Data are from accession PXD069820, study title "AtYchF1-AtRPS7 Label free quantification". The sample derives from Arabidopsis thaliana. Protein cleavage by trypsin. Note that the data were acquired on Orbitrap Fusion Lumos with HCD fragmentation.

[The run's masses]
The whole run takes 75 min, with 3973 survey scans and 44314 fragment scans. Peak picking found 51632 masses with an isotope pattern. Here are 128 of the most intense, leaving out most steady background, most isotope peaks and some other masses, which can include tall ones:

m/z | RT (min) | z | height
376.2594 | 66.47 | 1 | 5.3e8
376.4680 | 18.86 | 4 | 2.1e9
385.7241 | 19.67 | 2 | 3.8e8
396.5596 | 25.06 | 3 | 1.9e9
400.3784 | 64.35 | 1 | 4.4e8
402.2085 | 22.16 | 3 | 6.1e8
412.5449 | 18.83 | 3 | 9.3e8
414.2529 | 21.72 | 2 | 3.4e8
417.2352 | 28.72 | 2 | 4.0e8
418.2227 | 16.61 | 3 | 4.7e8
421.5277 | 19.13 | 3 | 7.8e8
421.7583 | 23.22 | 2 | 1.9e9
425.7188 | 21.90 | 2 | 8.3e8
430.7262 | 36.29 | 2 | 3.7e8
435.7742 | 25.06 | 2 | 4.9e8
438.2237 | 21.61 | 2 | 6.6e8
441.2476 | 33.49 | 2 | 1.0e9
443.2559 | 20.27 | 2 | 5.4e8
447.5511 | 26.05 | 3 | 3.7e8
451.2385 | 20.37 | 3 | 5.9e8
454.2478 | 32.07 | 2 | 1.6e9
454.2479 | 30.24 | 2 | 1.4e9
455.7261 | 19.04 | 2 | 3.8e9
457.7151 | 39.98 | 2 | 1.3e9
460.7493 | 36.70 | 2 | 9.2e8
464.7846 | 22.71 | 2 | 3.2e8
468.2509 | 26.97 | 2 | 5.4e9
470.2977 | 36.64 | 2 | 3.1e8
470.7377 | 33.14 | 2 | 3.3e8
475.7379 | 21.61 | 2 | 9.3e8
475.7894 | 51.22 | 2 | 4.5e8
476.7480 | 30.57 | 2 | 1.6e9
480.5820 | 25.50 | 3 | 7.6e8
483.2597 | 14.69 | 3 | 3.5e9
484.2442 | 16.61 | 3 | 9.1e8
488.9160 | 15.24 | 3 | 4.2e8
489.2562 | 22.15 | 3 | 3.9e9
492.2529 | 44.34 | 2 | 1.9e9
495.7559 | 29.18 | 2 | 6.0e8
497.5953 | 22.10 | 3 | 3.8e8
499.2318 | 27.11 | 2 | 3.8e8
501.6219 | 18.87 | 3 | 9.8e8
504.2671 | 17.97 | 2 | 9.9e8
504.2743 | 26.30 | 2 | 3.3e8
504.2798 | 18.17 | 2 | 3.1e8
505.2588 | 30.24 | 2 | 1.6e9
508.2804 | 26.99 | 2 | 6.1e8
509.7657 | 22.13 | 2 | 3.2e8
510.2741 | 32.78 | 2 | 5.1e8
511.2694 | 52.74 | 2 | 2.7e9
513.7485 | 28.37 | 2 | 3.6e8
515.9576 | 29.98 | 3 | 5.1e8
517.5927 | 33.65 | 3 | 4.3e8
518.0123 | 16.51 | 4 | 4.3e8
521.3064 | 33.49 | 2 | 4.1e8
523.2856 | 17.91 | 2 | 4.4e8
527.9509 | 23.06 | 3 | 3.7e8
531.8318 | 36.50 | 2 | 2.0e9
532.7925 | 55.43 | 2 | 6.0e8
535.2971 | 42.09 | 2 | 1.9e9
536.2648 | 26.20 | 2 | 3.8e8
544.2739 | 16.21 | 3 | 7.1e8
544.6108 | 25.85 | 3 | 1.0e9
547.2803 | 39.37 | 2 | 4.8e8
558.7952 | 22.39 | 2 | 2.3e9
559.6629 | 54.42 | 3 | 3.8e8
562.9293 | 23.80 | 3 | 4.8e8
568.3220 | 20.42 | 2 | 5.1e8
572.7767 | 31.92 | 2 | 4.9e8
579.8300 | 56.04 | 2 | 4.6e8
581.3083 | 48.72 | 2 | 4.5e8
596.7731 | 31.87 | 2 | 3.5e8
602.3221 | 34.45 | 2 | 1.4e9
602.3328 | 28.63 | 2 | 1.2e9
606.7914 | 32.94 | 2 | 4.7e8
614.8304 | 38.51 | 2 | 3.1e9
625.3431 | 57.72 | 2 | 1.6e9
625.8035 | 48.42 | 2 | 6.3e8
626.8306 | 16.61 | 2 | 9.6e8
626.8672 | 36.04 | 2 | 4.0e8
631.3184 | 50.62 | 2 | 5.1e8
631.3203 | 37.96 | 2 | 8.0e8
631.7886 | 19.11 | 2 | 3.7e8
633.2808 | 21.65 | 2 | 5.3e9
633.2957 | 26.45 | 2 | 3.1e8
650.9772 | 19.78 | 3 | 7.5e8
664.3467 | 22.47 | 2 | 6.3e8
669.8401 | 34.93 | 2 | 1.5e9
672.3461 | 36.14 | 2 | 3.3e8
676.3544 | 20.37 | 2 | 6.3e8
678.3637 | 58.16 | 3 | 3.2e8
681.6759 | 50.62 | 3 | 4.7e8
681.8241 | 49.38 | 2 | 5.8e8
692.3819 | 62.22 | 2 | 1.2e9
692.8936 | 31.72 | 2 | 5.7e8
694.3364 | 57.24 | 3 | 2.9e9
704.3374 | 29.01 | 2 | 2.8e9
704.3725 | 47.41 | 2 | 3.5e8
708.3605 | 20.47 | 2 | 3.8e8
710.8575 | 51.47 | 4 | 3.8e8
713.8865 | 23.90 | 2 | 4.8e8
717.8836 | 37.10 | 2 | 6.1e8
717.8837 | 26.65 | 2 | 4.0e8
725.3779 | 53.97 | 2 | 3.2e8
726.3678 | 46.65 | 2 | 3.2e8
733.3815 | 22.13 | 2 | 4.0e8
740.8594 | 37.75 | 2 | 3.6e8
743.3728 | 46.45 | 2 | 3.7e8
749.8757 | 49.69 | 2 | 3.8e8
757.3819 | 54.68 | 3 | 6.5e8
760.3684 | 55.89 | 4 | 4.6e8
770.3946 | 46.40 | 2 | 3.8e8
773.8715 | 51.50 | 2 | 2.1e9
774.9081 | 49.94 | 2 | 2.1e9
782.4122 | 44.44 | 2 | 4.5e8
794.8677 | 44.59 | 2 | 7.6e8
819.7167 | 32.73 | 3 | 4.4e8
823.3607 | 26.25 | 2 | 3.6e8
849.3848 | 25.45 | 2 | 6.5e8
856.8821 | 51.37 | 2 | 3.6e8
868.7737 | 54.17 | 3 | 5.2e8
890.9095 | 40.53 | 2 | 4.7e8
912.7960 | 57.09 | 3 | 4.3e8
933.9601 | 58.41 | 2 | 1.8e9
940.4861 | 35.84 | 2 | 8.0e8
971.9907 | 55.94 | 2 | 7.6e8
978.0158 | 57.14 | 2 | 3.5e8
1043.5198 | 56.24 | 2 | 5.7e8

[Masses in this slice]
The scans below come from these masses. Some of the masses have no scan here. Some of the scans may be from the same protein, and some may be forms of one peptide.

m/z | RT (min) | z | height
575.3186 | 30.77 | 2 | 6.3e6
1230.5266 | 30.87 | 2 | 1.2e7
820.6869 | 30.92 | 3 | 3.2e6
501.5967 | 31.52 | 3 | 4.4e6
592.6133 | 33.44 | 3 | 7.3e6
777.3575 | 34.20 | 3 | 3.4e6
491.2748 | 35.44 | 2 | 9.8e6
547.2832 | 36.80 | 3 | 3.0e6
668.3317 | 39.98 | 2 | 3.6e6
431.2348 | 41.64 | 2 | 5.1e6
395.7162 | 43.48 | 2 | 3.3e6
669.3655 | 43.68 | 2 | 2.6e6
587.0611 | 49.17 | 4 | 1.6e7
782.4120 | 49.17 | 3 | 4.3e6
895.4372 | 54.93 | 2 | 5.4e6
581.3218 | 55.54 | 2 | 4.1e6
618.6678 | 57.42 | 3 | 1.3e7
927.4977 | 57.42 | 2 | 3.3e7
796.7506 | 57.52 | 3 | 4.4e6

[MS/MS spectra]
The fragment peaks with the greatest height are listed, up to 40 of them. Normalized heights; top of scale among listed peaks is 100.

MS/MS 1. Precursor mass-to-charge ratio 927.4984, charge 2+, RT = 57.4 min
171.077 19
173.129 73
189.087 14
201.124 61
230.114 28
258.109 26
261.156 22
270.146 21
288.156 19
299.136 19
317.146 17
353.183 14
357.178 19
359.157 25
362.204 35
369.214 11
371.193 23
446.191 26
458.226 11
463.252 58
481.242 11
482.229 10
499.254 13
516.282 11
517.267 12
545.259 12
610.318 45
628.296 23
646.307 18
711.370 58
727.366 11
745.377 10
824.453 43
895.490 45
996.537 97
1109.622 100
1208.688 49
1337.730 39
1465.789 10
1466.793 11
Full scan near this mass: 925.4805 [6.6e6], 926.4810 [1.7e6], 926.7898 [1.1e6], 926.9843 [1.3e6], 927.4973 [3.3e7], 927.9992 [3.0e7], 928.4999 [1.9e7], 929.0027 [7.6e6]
Leading candidate: SLSTQEVITALTFTTNK [0.99]
Source protein: Jacalin-related lectin 34 (JAL34, O04310)
Assignments:
171.077 19 int ST-18
173.129 73 a2
189.087 14 int ST
201.124 61 b2
230.114 28 int TQ
258.109 26 int QE
261.156 22 y2
270.146 21 b3-18
288.156 19 b3
299.136 19 int STQ-18
317.146 17 int STQ
353.183 14 unknown
357.178 19 int QEV
359.157 25 int TQE
362.204 35 y3
369.214 11 unknown
371.193 23 b4-18
446.191 26 int STQE
458.226 11 int TQEV
463.252 58 y4
481.242 11 unknown
482.229 10 unknown
499.254 13 b5-18
516.282 11 unknown
517.267 12 b5
545.259 12 unknown
610.318 45 y5
628.296 23 b6-18
646.307 18 b6
711.370 58 y6
727.366 11 b7-18
745.377 10 b7
824.453 43 y7
895.490 45 y8
996.537 97 y9
1109.622 100 y10
1208.688 49 y11
1337.730 39 y12
1465.789 10 y13
1466.793 11 y13 isotope

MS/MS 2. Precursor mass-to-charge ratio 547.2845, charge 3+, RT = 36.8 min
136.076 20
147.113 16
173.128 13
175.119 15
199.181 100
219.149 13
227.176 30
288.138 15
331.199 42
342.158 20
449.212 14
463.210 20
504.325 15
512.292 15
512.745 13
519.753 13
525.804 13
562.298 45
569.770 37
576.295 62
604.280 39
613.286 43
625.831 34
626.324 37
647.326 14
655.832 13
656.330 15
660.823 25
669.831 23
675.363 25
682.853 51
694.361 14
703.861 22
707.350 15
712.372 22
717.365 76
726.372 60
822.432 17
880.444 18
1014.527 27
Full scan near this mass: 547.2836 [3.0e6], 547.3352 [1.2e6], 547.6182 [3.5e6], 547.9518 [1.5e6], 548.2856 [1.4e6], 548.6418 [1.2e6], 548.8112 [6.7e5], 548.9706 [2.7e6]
Leading candidate: IIGFHGFAGNHVNSIG [0.85]
Source protein: Jacalin-related lectin 34 (JAL34, O04310)
Assignments:
136.076 20 unknown
147.113 16 unknown
173.128 13 unknown
175.119 15 unknown
199.181 100 a2
219.149 13 unknown
227.176 30 b2
288.138 15 unknown
331.199 42 unknown
342.158 20 int GFH
449.212 14 unknown
463.210 20 unknown
504.325 15 unknown
512.292 15 unknown
512.745 13 unknown
519.753 13 unknown
525.804 13 unknown
562.298 45 unknown
569.770 37 unknown
576.295 62 b11^2+
604.280 39 unknown
613.286 43 unknown
625.831 34 b12^2+
626.324 37 y6
647.326 14 unknown
655.832 13 unknown
656.330 15 unknown
660.823 25 unknown
669.831 23 y13-18^2+
675.363 25 unknown
682.853 51 b13^2+
694.361 14 unknown
703.861 22 unknown
707.350 15 y14^2+
712.372 22 unknown
717.365 76 b14-18^2+
726.372 60 b14^2+
822.432 17 unknown
880.444 18 unknown
1014.527 27 b10

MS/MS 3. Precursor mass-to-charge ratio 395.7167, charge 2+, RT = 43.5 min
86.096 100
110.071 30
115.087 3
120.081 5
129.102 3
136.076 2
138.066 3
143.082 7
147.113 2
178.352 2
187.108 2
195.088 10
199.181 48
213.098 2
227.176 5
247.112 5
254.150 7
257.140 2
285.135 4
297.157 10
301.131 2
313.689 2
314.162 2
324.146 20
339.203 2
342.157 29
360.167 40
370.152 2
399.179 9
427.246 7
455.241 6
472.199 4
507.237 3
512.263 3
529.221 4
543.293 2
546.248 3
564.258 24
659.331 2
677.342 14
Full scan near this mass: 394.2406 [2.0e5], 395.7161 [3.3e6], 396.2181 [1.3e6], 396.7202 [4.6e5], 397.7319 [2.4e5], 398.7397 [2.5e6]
Leading candidate: IIGFHGF [0.95]
Source protein: Jacalin-related lectin 34 (JAL34, O04310) (or a close relative)
Assignments:
86.096 100 L/I immonium
110.071 30 H immonium
115.087 3 unknown
120.081 5 F immonium
129.102 3 unknown
136.076 2 unknown
138.066 3 unknown
143.082 7 unknown
147.113 2 unknown
178.352 2 unknown
187.108 2 unknown
195.088 10 int HG
199.181 48 a2
213.098 2 unknown
227.176 5 b2
247.112 5 unknown
254.150 7 unknown
257.140 2 int FH-28
285.135 4 int FH
297.157 10 unknown
301.131 2 unknown
313.689 2 unknown
314.162 2 unknown
324.146 20 unknown
339.203 2 unknown
342.157 29 y3-18
360.167 40 y3
370.152 2 unknown
399.179 9 int GFHG
427.246 7 unknown
455.241 6 int IGFH
472.199 4 unknown
507.237 3 y4
512.263 3 unknown
529.221 4 unknown
543.293 2 unknown
546.248 3 unknown
564.258 24 y5
659.331 2 unknown
677.342 14 y6

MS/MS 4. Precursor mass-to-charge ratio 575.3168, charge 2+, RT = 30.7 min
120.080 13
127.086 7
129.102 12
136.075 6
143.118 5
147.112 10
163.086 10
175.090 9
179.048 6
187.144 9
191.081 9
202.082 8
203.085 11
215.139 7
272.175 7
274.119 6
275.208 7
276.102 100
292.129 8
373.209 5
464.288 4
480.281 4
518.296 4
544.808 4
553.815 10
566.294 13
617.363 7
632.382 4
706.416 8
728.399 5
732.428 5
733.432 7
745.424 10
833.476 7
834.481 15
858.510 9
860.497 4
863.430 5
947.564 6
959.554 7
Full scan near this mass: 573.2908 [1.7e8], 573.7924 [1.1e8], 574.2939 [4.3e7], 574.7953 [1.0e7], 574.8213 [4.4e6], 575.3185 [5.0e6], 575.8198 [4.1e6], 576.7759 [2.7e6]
Leading candidate: (+43.01)-FTLQVQDKK [0.85]
Source protein: Jacalin-related lectin 34 (JAL34, O04310) (or a close relative)
Assignments:
120.080 13 F immonium
127.086 7 unknown
129.102 12 y1-18
136.075 6 unknown
143.118 5 unknown
147.112 10 y1
163.086 10 a1
175.090 9 unknown
179.048 6 unknown
187.144 9 unknown
191.081 9 b1
202.082 8 unknown
203.085 11 unknown
215.139 7 unknown
272.175 7 unknown
274.119 6 b2-18
275.208 7 y2
276.102 100 unknown
292.129 8 b2
373.209 5 y6^2+
464.288 4 unknown
480.281 4 y8^2+
518.296 4 y4
544.808 4 unknown
553.815 10 unknown
566.294 13 unknown
617.363 7 y5
632.382 4 unknown
706.416 8 unknown
728.399 5 y6-17
732.428 5 unknown
733.432 7 unknown
745.424 10 y6
833.476 7 unknown
834.481 15 unknown
858.510 9 y7
860.497 4 unknown
863.430 5 unknown
947.564 6 unknown
959.554 7 y8

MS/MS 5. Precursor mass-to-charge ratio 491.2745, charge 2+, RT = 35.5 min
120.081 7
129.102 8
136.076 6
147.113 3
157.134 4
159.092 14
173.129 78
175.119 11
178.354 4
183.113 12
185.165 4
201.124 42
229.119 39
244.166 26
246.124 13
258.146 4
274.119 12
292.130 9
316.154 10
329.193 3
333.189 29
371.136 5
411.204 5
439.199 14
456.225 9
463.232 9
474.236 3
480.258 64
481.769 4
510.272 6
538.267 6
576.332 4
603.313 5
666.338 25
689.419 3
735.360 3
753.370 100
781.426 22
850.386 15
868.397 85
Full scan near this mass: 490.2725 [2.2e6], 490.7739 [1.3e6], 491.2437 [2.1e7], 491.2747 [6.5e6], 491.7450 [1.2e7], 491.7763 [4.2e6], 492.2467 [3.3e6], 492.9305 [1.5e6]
Leading candidate: SIGAYFVPK [0.95]
Source protein: Jacalin-related lectin 34 (JAL34, O04310)
Assignments:
120.081 7 F immonium
129.102 8 y1-18
136.076 6 Y immonium
147.113 3 y1
157.134 4 unknown
159.092 14 unknown
173.129 78 a2
175.119 11 unknown
178.354 4 unknown
183.113 12 b2-18
185.165 4 unknown
201.124 42 b2
229.119 39 unknown
244.166 26 y2
246.124 13 unknown
258.146 4 b3
274.119 12 unknown
292.130 9 int GAY
316.154 10 unknown
329.193 3 unknown
333.189 29 unknown
371.136 5 unknown
411.204 5 unknown
439.199 14 int GAYF
456.225 9 unknown
463.232 9 unknown
474.236 3 b5-18
480.258 64 unknown
481.769 4 unknown
510.272 6 unknown
538.267 6 unknown
576.332 4 unknown
603.313 5 unknown
666.338 25 unknown
689.419 3 unknown
735.360 3 unknown
753.370 100 unknown
781.426 22 y7
850.386 15 unknown
868.397 85 unknown

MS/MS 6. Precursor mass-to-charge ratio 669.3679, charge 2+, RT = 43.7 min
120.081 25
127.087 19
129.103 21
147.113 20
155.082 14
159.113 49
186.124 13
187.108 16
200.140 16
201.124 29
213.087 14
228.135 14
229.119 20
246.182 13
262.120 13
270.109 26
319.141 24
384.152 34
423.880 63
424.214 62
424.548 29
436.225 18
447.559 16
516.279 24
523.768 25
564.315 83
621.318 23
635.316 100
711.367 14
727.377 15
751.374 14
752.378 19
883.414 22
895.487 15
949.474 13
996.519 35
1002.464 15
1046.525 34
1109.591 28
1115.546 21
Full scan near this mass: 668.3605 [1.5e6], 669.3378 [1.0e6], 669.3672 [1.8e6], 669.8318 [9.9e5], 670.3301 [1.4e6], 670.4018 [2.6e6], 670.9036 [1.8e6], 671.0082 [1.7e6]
Relative to scan 1, this peptide measures about 516.26 Da lighter. The peaks in common include that scan's y6 and y8. Shifted by that mass: scan 1's b7 to 229.119 (b2 here).
Leading candidate: EVITALTFTTNK [0.80]
Source protein: Jacalin-related lectin 34 (JAL34, O04310), if the peptide is right
Assignments:
120.081 25 F immonium
127.087 19 unknown
129.103 21 y1-18
147.113 20 y1
155.082 14 unknown
159.113 49 unknown
186.124 13 unknown
187.108 16 unknown
200.140 16 unknown
201.124 29 a2
213.087 14 unknown
228.135 14 unknown
229.119 20 b2
246.182 13 unknown
262.120 13 unknown
270.109 26 unknown
319.141 24 unknown
384.152 34 unknown
423.880 63 unknown
424.214 62 unknown
424.548 29 unknown
436.225 18 unknown
447.559 16 unknown
516.279 24 unknown
523.768 25 unknown
564.315 83 unknown
621.318 23 unknown
635.316 100 unknown
711.367 14 y6
727.377 15 unknown
751.374 14 unknown
752.378 19 unknown
883.414 22 unknown
895.487 15 y8
949.474 13 unknown
996.519 35 unknown
1002.464 15 unknown
1046.525 34 unknown
1109.591 28 unknown
1115.546 21 unknown

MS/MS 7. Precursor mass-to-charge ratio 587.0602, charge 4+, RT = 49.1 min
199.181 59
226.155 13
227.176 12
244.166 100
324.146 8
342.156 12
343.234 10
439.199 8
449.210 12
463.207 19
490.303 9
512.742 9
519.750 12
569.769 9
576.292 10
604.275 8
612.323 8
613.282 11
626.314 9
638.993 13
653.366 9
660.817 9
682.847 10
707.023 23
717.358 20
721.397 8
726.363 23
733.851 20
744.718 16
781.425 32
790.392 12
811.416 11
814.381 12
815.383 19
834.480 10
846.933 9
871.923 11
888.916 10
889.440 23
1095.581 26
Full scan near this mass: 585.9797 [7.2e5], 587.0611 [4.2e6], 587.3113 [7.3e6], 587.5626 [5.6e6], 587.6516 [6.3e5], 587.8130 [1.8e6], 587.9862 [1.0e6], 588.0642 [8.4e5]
Relative to scan 2, the neutral mass is about 705.38 Da heavier. The peaks in common include scan 2's b2, b11^2+, b13^2+ and b14^2+.
Leading candidate: IIGFHGFAGNHVNSIGAYFVPK [0.99]
Source protein: Jacalin-related lectin 34 (JAL34, O04310)
Assignments:
199.181 59 a2
226.155 13 y2-18
227.176 12 b2
244.166 100 y2
324.146 8 unknown
342.156 12 int GFH
343.234 10 y3
439.199 8 int GAYF
449.210 12 unknown
463.207 19 unknown
490.303 9 y4
512.742 9 unknown
519.750 12 unknown
569.769 9 unknown
576.292 10 b11^2+
604.275 8 unknown
612.323 8 unknown
613.282 11 unknown
626.314 9 unknown
638.993 13 y18^3+
653.366 9 y5
660.817 9 unknown
682.847 10 b13^2+
707.023 23 y20^3+
717.358 20 b14-18^2+
721.397 8 unknown
726.363 23 b14^2+
733.851 20 unknown
744.718 16 y21^3+
781.425 32 y7
790.392 12 unknown
811.416 11 b16^2+
814.381 12 unknown
815.383 19 unknown
834.480 10 unknown
846.933 9 b17^2+
871.923 11 unknown
888.916 10 unknown
889.440 23 unknown
1095.581 26 y10

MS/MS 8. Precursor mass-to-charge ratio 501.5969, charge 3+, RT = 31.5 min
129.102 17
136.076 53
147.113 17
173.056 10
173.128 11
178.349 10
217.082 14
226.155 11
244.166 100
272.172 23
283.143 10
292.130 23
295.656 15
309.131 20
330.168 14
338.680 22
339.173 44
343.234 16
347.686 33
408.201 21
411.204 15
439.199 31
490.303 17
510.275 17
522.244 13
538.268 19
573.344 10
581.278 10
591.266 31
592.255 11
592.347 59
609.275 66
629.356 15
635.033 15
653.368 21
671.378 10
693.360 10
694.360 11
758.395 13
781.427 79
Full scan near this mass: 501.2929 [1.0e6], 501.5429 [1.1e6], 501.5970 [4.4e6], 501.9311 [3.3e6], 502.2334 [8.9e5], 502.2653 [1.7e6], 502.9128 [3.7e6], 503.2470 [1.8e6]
Compared with scan 5, the neutral mass is about 521.23 Da heavier. The peaks in common include that scan's y1, y2 and y7.
Leading candidate: GNHVNSIGAYFVPK [0.99]
Source protein: Jacalin-related lectin 34 (JAL34, O04310)
Assignments:
129.102 17 y1-18
136.076 53 Y immonium
147.113 17 y1
173.056 10 unknown
173.128 11 unknown
178.349 10 unknown
217.082 14 unknown
226.155 11 y2-18
244.166 100 y2
272.172 23 unknown
283.143 10 unknown
292.130 23 int GAY
295.656 15 unknown
309.131 20 b3
330.168 14 unknown
338.680 22 unknown
339.173 44 unknown
343.234 16 y3
347.686 33 unknown
408.201 21 b4
411.204 15 unknown
439.199 31 int GAYF
490.303 17 y4
510.275 17 unknown
522.244 13 b5
538.268 19 unknown
573.344 10 unknown
581.278 10 a6
591.266 31 b6-18
592.255 11 unknown
592.347 59 unknown
609.275 66 b6
629.356 15 unknown
635.033 15 unknown
653.368 21 y5
671.378 10 unknown
693.360 10 unknown
694.360 11 unknown
758.395 13 unknown
781.427 79 y7

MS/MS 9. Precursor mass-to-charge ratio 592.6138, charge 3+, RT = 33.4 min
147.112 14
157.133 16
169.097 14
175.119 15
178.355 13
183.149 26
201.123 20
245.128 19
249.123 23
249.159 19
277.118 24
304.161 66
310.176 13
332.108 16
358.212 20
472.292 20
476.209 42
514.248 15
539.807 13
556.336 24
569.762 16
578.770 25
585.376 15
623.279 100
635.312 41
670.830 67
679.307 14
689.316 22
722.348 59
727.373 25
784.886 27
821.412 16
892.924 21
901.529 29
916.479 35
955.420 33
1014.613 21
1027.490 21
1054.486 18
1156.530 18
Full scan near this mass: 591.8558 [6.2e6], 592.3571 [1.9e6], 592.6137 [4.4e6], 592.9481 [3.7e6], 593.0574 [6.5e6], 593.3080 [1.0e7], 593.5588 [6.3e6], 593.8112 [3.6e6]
Leading candidate: FEYKN(+0.98)GSQVVFGDER [0.90]
Source protein: Jacalin-related lectin 34 (JAL34, O04310)
Assignments:
147.112 14 unknown
157.133 16 unknown
169.097 14 unknown
175.119 15 y1
178.355 13 unknown
183.149 26 unknown
201.123 20 unknown
245.128 19 unknown
249.123 23 a2
249.159 19 unknown
277.118 24 b2
304.161 66 y2
310.176 13 unknown
332.108 16 unknown
358.212 20 unknown
472.292 20 unknown
476.209 42 y4
514.248 15 unknown
539.807 13 unknown
556.336 24 unknown
569.762 16 unknown
578.770 25 unknown
585.376 15 unknown
623.279 100 y5
635.312 41 unknown
670.830 67 unknown
679.307 14 unknown
689.316 22 unknown
722.348 59 y6
727.373 25 unknown
784.886 27 unknown
821.412 16 y7
892.924 21 unknown
901.529 29 unknown
916.479 35 unknown
955.420 33 b8
1014.613 21 unknown
1027.490 21 unknown
1054.486 18 b9
1156.530 18 unknown

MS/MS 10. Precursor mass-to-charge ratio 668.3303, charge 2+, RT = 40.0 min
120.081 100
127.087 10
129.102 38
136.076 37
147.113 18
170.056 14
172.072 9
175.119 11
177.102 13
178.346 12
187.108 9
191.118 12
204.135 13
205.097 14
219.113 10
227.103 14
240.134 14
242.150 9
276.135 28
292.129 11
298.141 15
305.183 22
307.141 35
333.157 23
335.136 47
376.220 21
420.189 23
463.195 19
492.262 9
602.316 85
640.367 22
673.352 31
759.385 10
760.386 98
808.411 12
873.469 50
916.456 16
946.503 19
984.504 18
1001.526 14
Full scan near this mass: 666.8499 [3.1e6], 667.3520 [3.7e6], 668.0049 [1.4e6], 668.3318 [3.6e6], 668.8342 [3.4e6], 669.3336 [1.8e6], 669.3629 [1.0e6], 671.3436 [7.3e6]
Leading candidate: (+43.01)-SGFQISAPEATGK [0.90]
Source protein: Jacalin-related lectin 34 (JAL34, O04310)
Assignments:
120.081 100 F immonium
127.087 10 unknown
129.102 38 y1-18
136.076 37 unknown
147.113 18 y1
170.056 14 b2-18
172.072 9 unknown
175.119 11 unknown
177.102 13 int GF-28
178.346 12 unknown
187.108 9 y2-17
191.118 12 unknown
204.135 13 y2
205.097 14 int GF
219.113 10 unknown
227.103 14 int PE
240.134 14 unknown
242.150 9 int QI
276.135 28 int FQ
292.129 11 unknown
298.141 15 int APE
305.183 22 y3
307.141 35 a3
333.157 23 int GFQ
335.136 47 b3
376.220 21 y4
420.189 23 unknown
463.195 19 b4
492.262 9 y10-18^2+
602.316 85 y6
640.367 22 unknown
673.352 31 y7
759.385 10 unknown
760.386 98 y8
808.411 12 unknown
873.469 50 y9
916.456 16 unknown
946.503 19 unknown
984.504 18 y10-17
1001.526 14 y10

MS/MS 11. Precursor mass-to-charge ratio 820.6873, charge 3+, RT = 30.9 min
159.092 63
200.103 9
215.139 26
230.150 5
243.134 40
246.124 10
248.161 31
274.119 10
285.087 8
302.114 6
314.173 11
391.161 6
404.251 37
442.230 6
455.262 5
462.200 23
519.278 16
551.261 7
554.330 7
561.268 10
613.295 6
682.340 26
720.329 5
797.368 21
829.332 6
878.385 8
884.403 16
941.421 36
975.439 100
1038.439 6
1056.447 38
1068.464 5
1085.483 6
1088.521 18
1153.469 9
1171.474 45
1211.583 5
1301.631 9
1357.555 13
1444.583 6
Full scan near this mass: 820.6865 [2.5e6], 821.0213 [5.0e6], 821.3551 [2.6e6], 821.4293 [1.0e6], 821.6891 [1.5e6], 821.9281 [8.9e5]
Leading candidate: LEAQGNSTGGTSWDDGSDYDGVTK [0.99]
Source protein: Jacalin-related lectin 34 (JAL34, O04310)
Assignments:
159.092 63 W immonium
200.103 9 int AQ
215.139 26 a2
230.150 5 y2-18
243.134 40 b2
246.124 10 int SW-28
248.161 31 y2
274.119 10 int SW
285.087 8 unknown
302.114 6 int WD
314.173 11 b3
391.161 6 unknown
404.251 37 y4
442.230 6 b4
455.262 5 unknown
462.200 23 unknown
519.278 16 y5
551.261 7 unknown
554.330 7 unknown
561.268 10 unknown
613.295 6 b6
682.340 26 y6
720.329 5 unknown
797.368 21 y7
829.332 6 unknown
878.385 8 unknown
884.403 16 y8
941.421 36 y9
975.439 100 unknown
1038.439 6 y10-18
1056.447 38 y10
1068.464 5 unknown
1085.483 6 b12-18
1088.521 18 unknown
1153.469 9 y11-18
1171.474 45 y11
1211.583 5 unknown
1301.631 9 unknown
1357.555 13 y12
1444.583 6 y13

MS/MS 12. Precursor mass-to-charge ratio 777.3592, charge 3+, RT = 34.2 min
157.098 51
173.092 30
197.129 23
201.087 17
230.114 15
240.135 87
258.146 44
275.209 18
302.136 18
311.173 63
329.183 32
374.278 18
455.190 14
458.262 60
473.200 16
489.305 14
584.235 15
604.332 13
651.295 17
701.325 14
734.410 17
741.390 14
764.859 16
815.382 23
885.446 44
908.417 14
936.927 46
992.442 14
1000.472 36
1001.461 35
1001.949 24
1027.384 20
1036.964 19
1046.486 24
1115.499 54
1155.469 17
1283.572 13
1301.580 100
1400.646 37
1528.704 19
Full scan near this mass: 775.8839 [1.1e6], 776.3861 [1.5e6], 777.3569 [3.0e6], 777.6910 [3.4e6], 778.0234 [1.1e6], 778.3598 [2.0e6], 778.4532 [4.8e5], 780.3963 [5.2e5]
Leading candidate: (+43.01)-LTAEGGETGAVWDDGSHDDVKK [0.90]
Source protein: Jacalin-related lectin 34 (JAL34, O04310)
Assignments:
157.098 51 b1
173.092 30 int TA
197.129 23 unknown
201.087 17 int AE
230.114 15 int TGA
240.135 87 b2-18
258.146 44 b2
275.209 18 y2
302.136 18 int TAE
311.173 63 b3-18
329.183 32 b3
374.278 18 y3
455.190 14 unknown
458.262 60 unknown
473.200 16 unknown
489.305 14 y4
584.235 15 unknown
604.332 13 y5
651.295 17 y11^2+
701.325 14 unknown
734.410 17 unknown
741.390 14 y6
764.859 16 y14^2+
815.382 23 y15^2+
885.446 44 y8
908.417 14 y17^2+
936.927 46 y18^2+
992.442 14 y19-18^2+
1000.472 36 y9
1001.461 35 unknown
1001.949 24 unknown
1027.384 20 unknown
1036.964 19 y20^2+
1046.486 24 unknown
1115.499 54 y10
1155.469 17 unknown
1283.572 13 y11-18
1301.580 100 y11
1400.646 37 y12
1528.704 19 y14

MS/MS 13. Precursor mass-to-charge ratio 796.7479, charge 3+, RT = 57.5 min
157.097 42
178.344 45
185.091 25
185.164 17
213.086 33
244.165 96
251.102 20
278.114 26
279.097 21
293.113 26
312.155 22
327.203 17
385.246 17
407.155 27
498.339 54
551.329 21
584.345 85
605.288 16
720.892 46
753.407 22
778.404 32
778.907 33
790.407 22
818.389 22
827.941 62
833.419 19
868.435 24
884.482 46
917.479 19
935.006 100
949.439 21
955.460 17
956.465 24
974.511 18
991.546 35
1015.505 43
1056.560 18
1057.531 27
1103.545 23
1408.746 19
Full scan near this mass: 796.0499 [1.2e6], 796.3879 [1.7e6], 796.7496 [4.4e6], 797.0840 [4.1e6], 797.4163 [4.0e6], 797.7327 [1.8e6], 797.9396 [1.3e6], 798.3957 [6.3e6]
Leading candidate: (+43.01)-IIGFHGFAGNHVNSIGAYFVPK [0.35]
Source protein: Jacalin-related lectin 34 (JAL34, O04310), if the peptide is right
Assignments:
157.097 42 b1
178.344 45 unknown
185.091 25 unknown
185.164 17 unknown
213.086 33 unknown
244.165 96 y2
251.102 20 unknown
278.114 26 unknown
279.097 21 unknown
293.113 26 unknown
312.155 22 unknown
327.203 17 b3
385.246 17 unknown
407.155 27 unknown
498.339 54 unknown
551.329 21 unknown
584.345 85 unknown
605.288 16 unknown
720.892 46 unknown
753.407 22 unknown
778.404 32 y15-18^2+
778.907 33 y15-18^2+ isotope
790.407 22 unknown
818.389 22 unknown
827.941 62 unknown
833.419 19 unknown
868.435 24 b17^2+
884.482 46 unknown
917.479 19 unknown
935.006 100 unknown
949.439 21 unknown
955.460 17 unknown
956.465 24 unknown
974.511 18 unknown
991.546 35 unknown
1015.505 43 unknown
1056.560 18 unknown
1057.531 27 unknown
1103.545 23 unknown
1408.746 19 unknown

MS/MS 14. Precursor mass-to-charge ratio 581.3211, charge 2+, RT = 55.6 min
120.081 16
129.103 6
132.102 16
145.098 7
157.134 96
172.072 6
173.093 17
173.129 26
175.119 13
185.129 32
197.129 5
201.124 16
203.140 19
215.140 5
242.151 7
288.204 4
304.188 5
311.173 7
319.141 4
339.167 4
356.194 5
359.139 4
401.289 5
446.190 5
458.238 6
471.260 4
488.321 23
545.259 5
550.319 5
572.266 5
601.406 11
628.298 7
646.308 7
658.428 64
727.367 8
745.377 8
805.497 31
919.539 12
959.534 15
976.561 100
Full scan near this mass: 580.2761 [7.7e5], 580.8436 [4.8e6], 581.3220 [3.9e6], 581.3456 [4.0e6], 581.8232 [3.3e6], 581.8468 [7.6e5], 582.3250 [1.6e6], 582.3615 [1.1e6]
Relative to scan 1, this peptide measures about 692.35 Da lighter. The peaks in common include that scan's b2, b6 and b7. Moved by the same mass: that scan's y7 to 132.102 (y1 here), y8 to 203.140 (y2 here), y9 to 304.188 (y3 here).
Leading candidate: SLSTQEVITAL [0.99]
Source protein: Jacalin-related lectin 34 (JAL34, O04310)
Assignments:
120.081 16 unknown
129.103 6 unknown
132.102 16 y1
145.098 7 unknown
157.134 96 unknown
172.072 6 unknown
173.093 17 unknown
173.129 26 a2
175.119 13 unknown
185.129 32 y2-18
197.129 5 unknown
201.124 16 b2
203.140 19 y2
215.140 5 unknown
242.151 7 unknown
288.204 4 unknown
304.188 5 y3
311.173 7 unknown
319.141 4 unknown
339.167 4 unknown
356.194 5 unknown
359.139 4 unknown
401.289 5 unknown
446.190 5 unknown
458.238 6 unknown
471.260 4 unknown
488.321 23 unknown
545.259 5 unknown
550.319 5 unknown
572.266 5 unknown
601.406 11 unknown
628.298 7 b6-18
646.308 7 b6
658.428 64 unknown
727.367 8 b7-18
745.377 8 b7
805.497 31 unknown
919.539 12 unknown
959.534 15 unknown
976.561 100 unknown

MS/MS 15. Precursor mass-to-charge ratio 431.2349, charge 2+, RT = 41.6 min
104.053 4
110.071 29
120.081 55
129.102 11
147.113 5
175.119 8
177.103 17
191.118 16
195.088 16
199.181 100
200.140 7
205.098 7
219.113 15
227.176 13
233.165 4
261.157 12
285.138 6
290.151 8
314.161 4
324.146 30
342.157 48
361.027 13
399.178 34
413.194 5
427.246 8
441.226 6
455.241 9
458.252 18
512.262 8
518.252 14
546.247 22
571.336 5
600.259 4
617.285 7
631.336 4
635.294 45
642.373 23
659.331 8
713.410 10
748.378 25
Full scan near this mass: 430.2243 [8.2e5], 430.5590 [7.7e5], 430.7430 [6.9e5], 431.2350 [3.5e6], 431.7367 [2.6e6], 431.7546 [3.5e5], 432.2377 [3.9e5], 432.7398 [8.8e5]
Leading candidate: IIGFHGFA [0.50]
Source protein: Jacalin-related lectin 34 (JAL34, O04310) (or a close relative), if the peptide is right
Assignments:
104.053 4 unknown
110.071 29 H immonium
120.081 55 F immonium
129.102 11 unknown
147.113 5 unknown
175.119 8 unknown
177.103 17 unknown
191.118 16 unknown
195.088 16 unknown
199.181 100 a2
200.140 7 unknown
205.098 7 unknown
219.113 15 y2-18
227.176 13 b2
233.165 4 unknown
261.157 12 unknown
285.138 6 unknown
290.151 8 unknown
314.161 4 unknown
324.146 30 unknown
342.157 48 int GFH
361.027 13 unknown
399.178 34 int GFHG
413.194 5 y4-18
427.246 8 unknown
441.226 6 unknown
455.241 9 int IGFH
458.252 18 unknown
512.262 8 unknown
518.252 14 unknown
546.247 22 unknown
571.336 5 unknown
600.259 4 unknown
617.285 7 unknown
631.336 4 unknown
635.294 45 y6
642.373 23 unknown
659.331 8 unknown
713.410 10 unknown
748.378 25 y7

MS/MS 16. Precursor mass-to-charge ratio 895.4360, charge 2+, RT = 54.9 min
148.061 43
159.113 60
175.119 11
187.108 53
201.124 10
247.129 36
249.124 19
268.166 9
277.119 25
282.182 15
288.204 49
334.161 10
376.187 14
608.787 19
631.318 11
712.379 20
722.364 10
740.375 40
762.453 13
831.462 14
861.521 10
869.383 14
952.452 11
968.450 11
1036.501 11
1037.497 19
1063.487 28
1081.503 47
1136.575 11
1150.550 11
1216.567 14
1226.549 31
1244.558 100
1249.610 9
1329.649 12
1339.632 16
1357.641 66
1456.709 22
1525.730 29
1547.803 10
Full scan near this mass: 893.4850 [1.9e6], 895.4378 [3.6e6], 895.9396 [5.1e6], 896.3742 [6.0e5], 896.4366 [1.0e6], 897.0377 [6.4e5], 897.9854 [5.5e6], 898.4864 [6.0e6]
Leading candidate: EFVINHPDEYLVSVE [0.99]
Source protein: Jacalin-related lectin 34 (JAL34, O04310)
Assignments:
148.061 43 y1
159.113 60 int VS-28
175.119 11 unknown
187.108 53 int VS
201.124 10 unknown
247.129 36 y2
249.124 19 a2
268.166 9 unknown
277.119 25 b2
282.182 15 unknown
288.204 49 unknown
334.161 10 y3
376.187 14 b3
608.787 19 unknown
631.318 11 unknown
712.379 20 a6
722.364 10 b6-18
740.375 40 b6
762.453 13 unknown
831.462 14 unknown
861.521 10 unknown
869.383 14 unknown
952.452 11 b8
968.450 11 unknown
1036.501 11 unknown
1037.497 19 unknown
1063.487 28 b9-18
1081.503 47 b9
1136.575 11 unknown
1150.550 11 unknown
1216.567 14 a10
1226.549 31 b10-18
1244.558 100 b10
1249.610 9 unknown
1329.649 12 a11
1339.632 16 b11-18
1357.641 66 b11
1456.709 22 b12
1525.730 29 b13-18
1547.803 10 unknown

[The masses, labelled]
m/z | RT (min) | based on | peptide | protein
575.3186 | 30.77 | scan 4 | (+43.01)-FTLQVQDKK | JAL34 (or a close relative)
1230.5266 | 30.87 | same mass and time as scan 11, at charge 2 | LEAQGNSTGGTSWDDGSDYDGVTK | JAL34
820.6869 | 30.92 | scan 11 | LEAQGNSTGGTSWDDGSDYDGVTK | JAL34
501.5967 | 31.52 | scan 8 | GNHVNSIGAYFVPK | JAL34
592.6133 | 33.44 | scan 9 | FEYKN(+0.98)GSQVVFGDER | JAL34
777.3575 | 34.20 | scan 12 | (+43.01)-LTAEGGETGAVWDDGSHDDVKK | JAL34
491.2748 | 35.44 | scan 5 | SIGAYFVPK | JAL34
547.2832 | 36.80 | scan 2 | IIGFHGFAGNHVNSIG | JAL34
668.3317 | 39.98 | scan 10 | (+43.01)-SGFQISAPEATGK | JAL34
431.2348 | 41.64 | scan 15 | IIGFHGFA (only a guess) | JAL34 (or a close relative), if the peptide is right
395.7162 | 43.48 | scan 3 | IIGFHGF | JAL34 (or a close relative)
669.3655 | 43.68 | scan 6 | EVITALTFTTNK (uncertain) | JAL34, if the peptide is right
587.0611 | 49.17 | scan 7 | IIGFHGFAGNHVNSIGAYFVPK | JAL34
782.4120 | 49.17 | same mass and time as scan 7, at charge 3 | IIGFHGFAGNHVNSIGAYFVPK | JAL34
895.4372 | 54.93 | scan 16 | EFVINHPDEYLVSVE | JAL34
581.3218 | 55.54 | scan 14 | SLSTQEVITAL | JAL34
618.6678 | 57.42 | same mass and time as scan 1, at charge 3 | SLSTQEVITALTFTTNK | JAL34
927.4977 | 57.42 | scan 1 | SLSTQEVITALTFTTNK | JAL34
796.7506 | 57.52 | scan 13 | (+43.01)-IIGFHGFAGNHVNSIGAYFVPK (only a guess) | JAL34, if the peptide is right

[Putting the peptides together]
- Scans 1, 2, 3, 4, 5, 7, 8, 9, 10, 11, 12, 14 and 16: 13 peptides of Jacalin-related lectin 34 (JAL34, O04310). These scans cover residues 67-83, 93-105, 255-278, 318-332, 366-396, 409-430 and 445-459 of its 705 residues. 2 of the peptides could also come from a close relative. Scans 6, 13 and 15 may belong here too.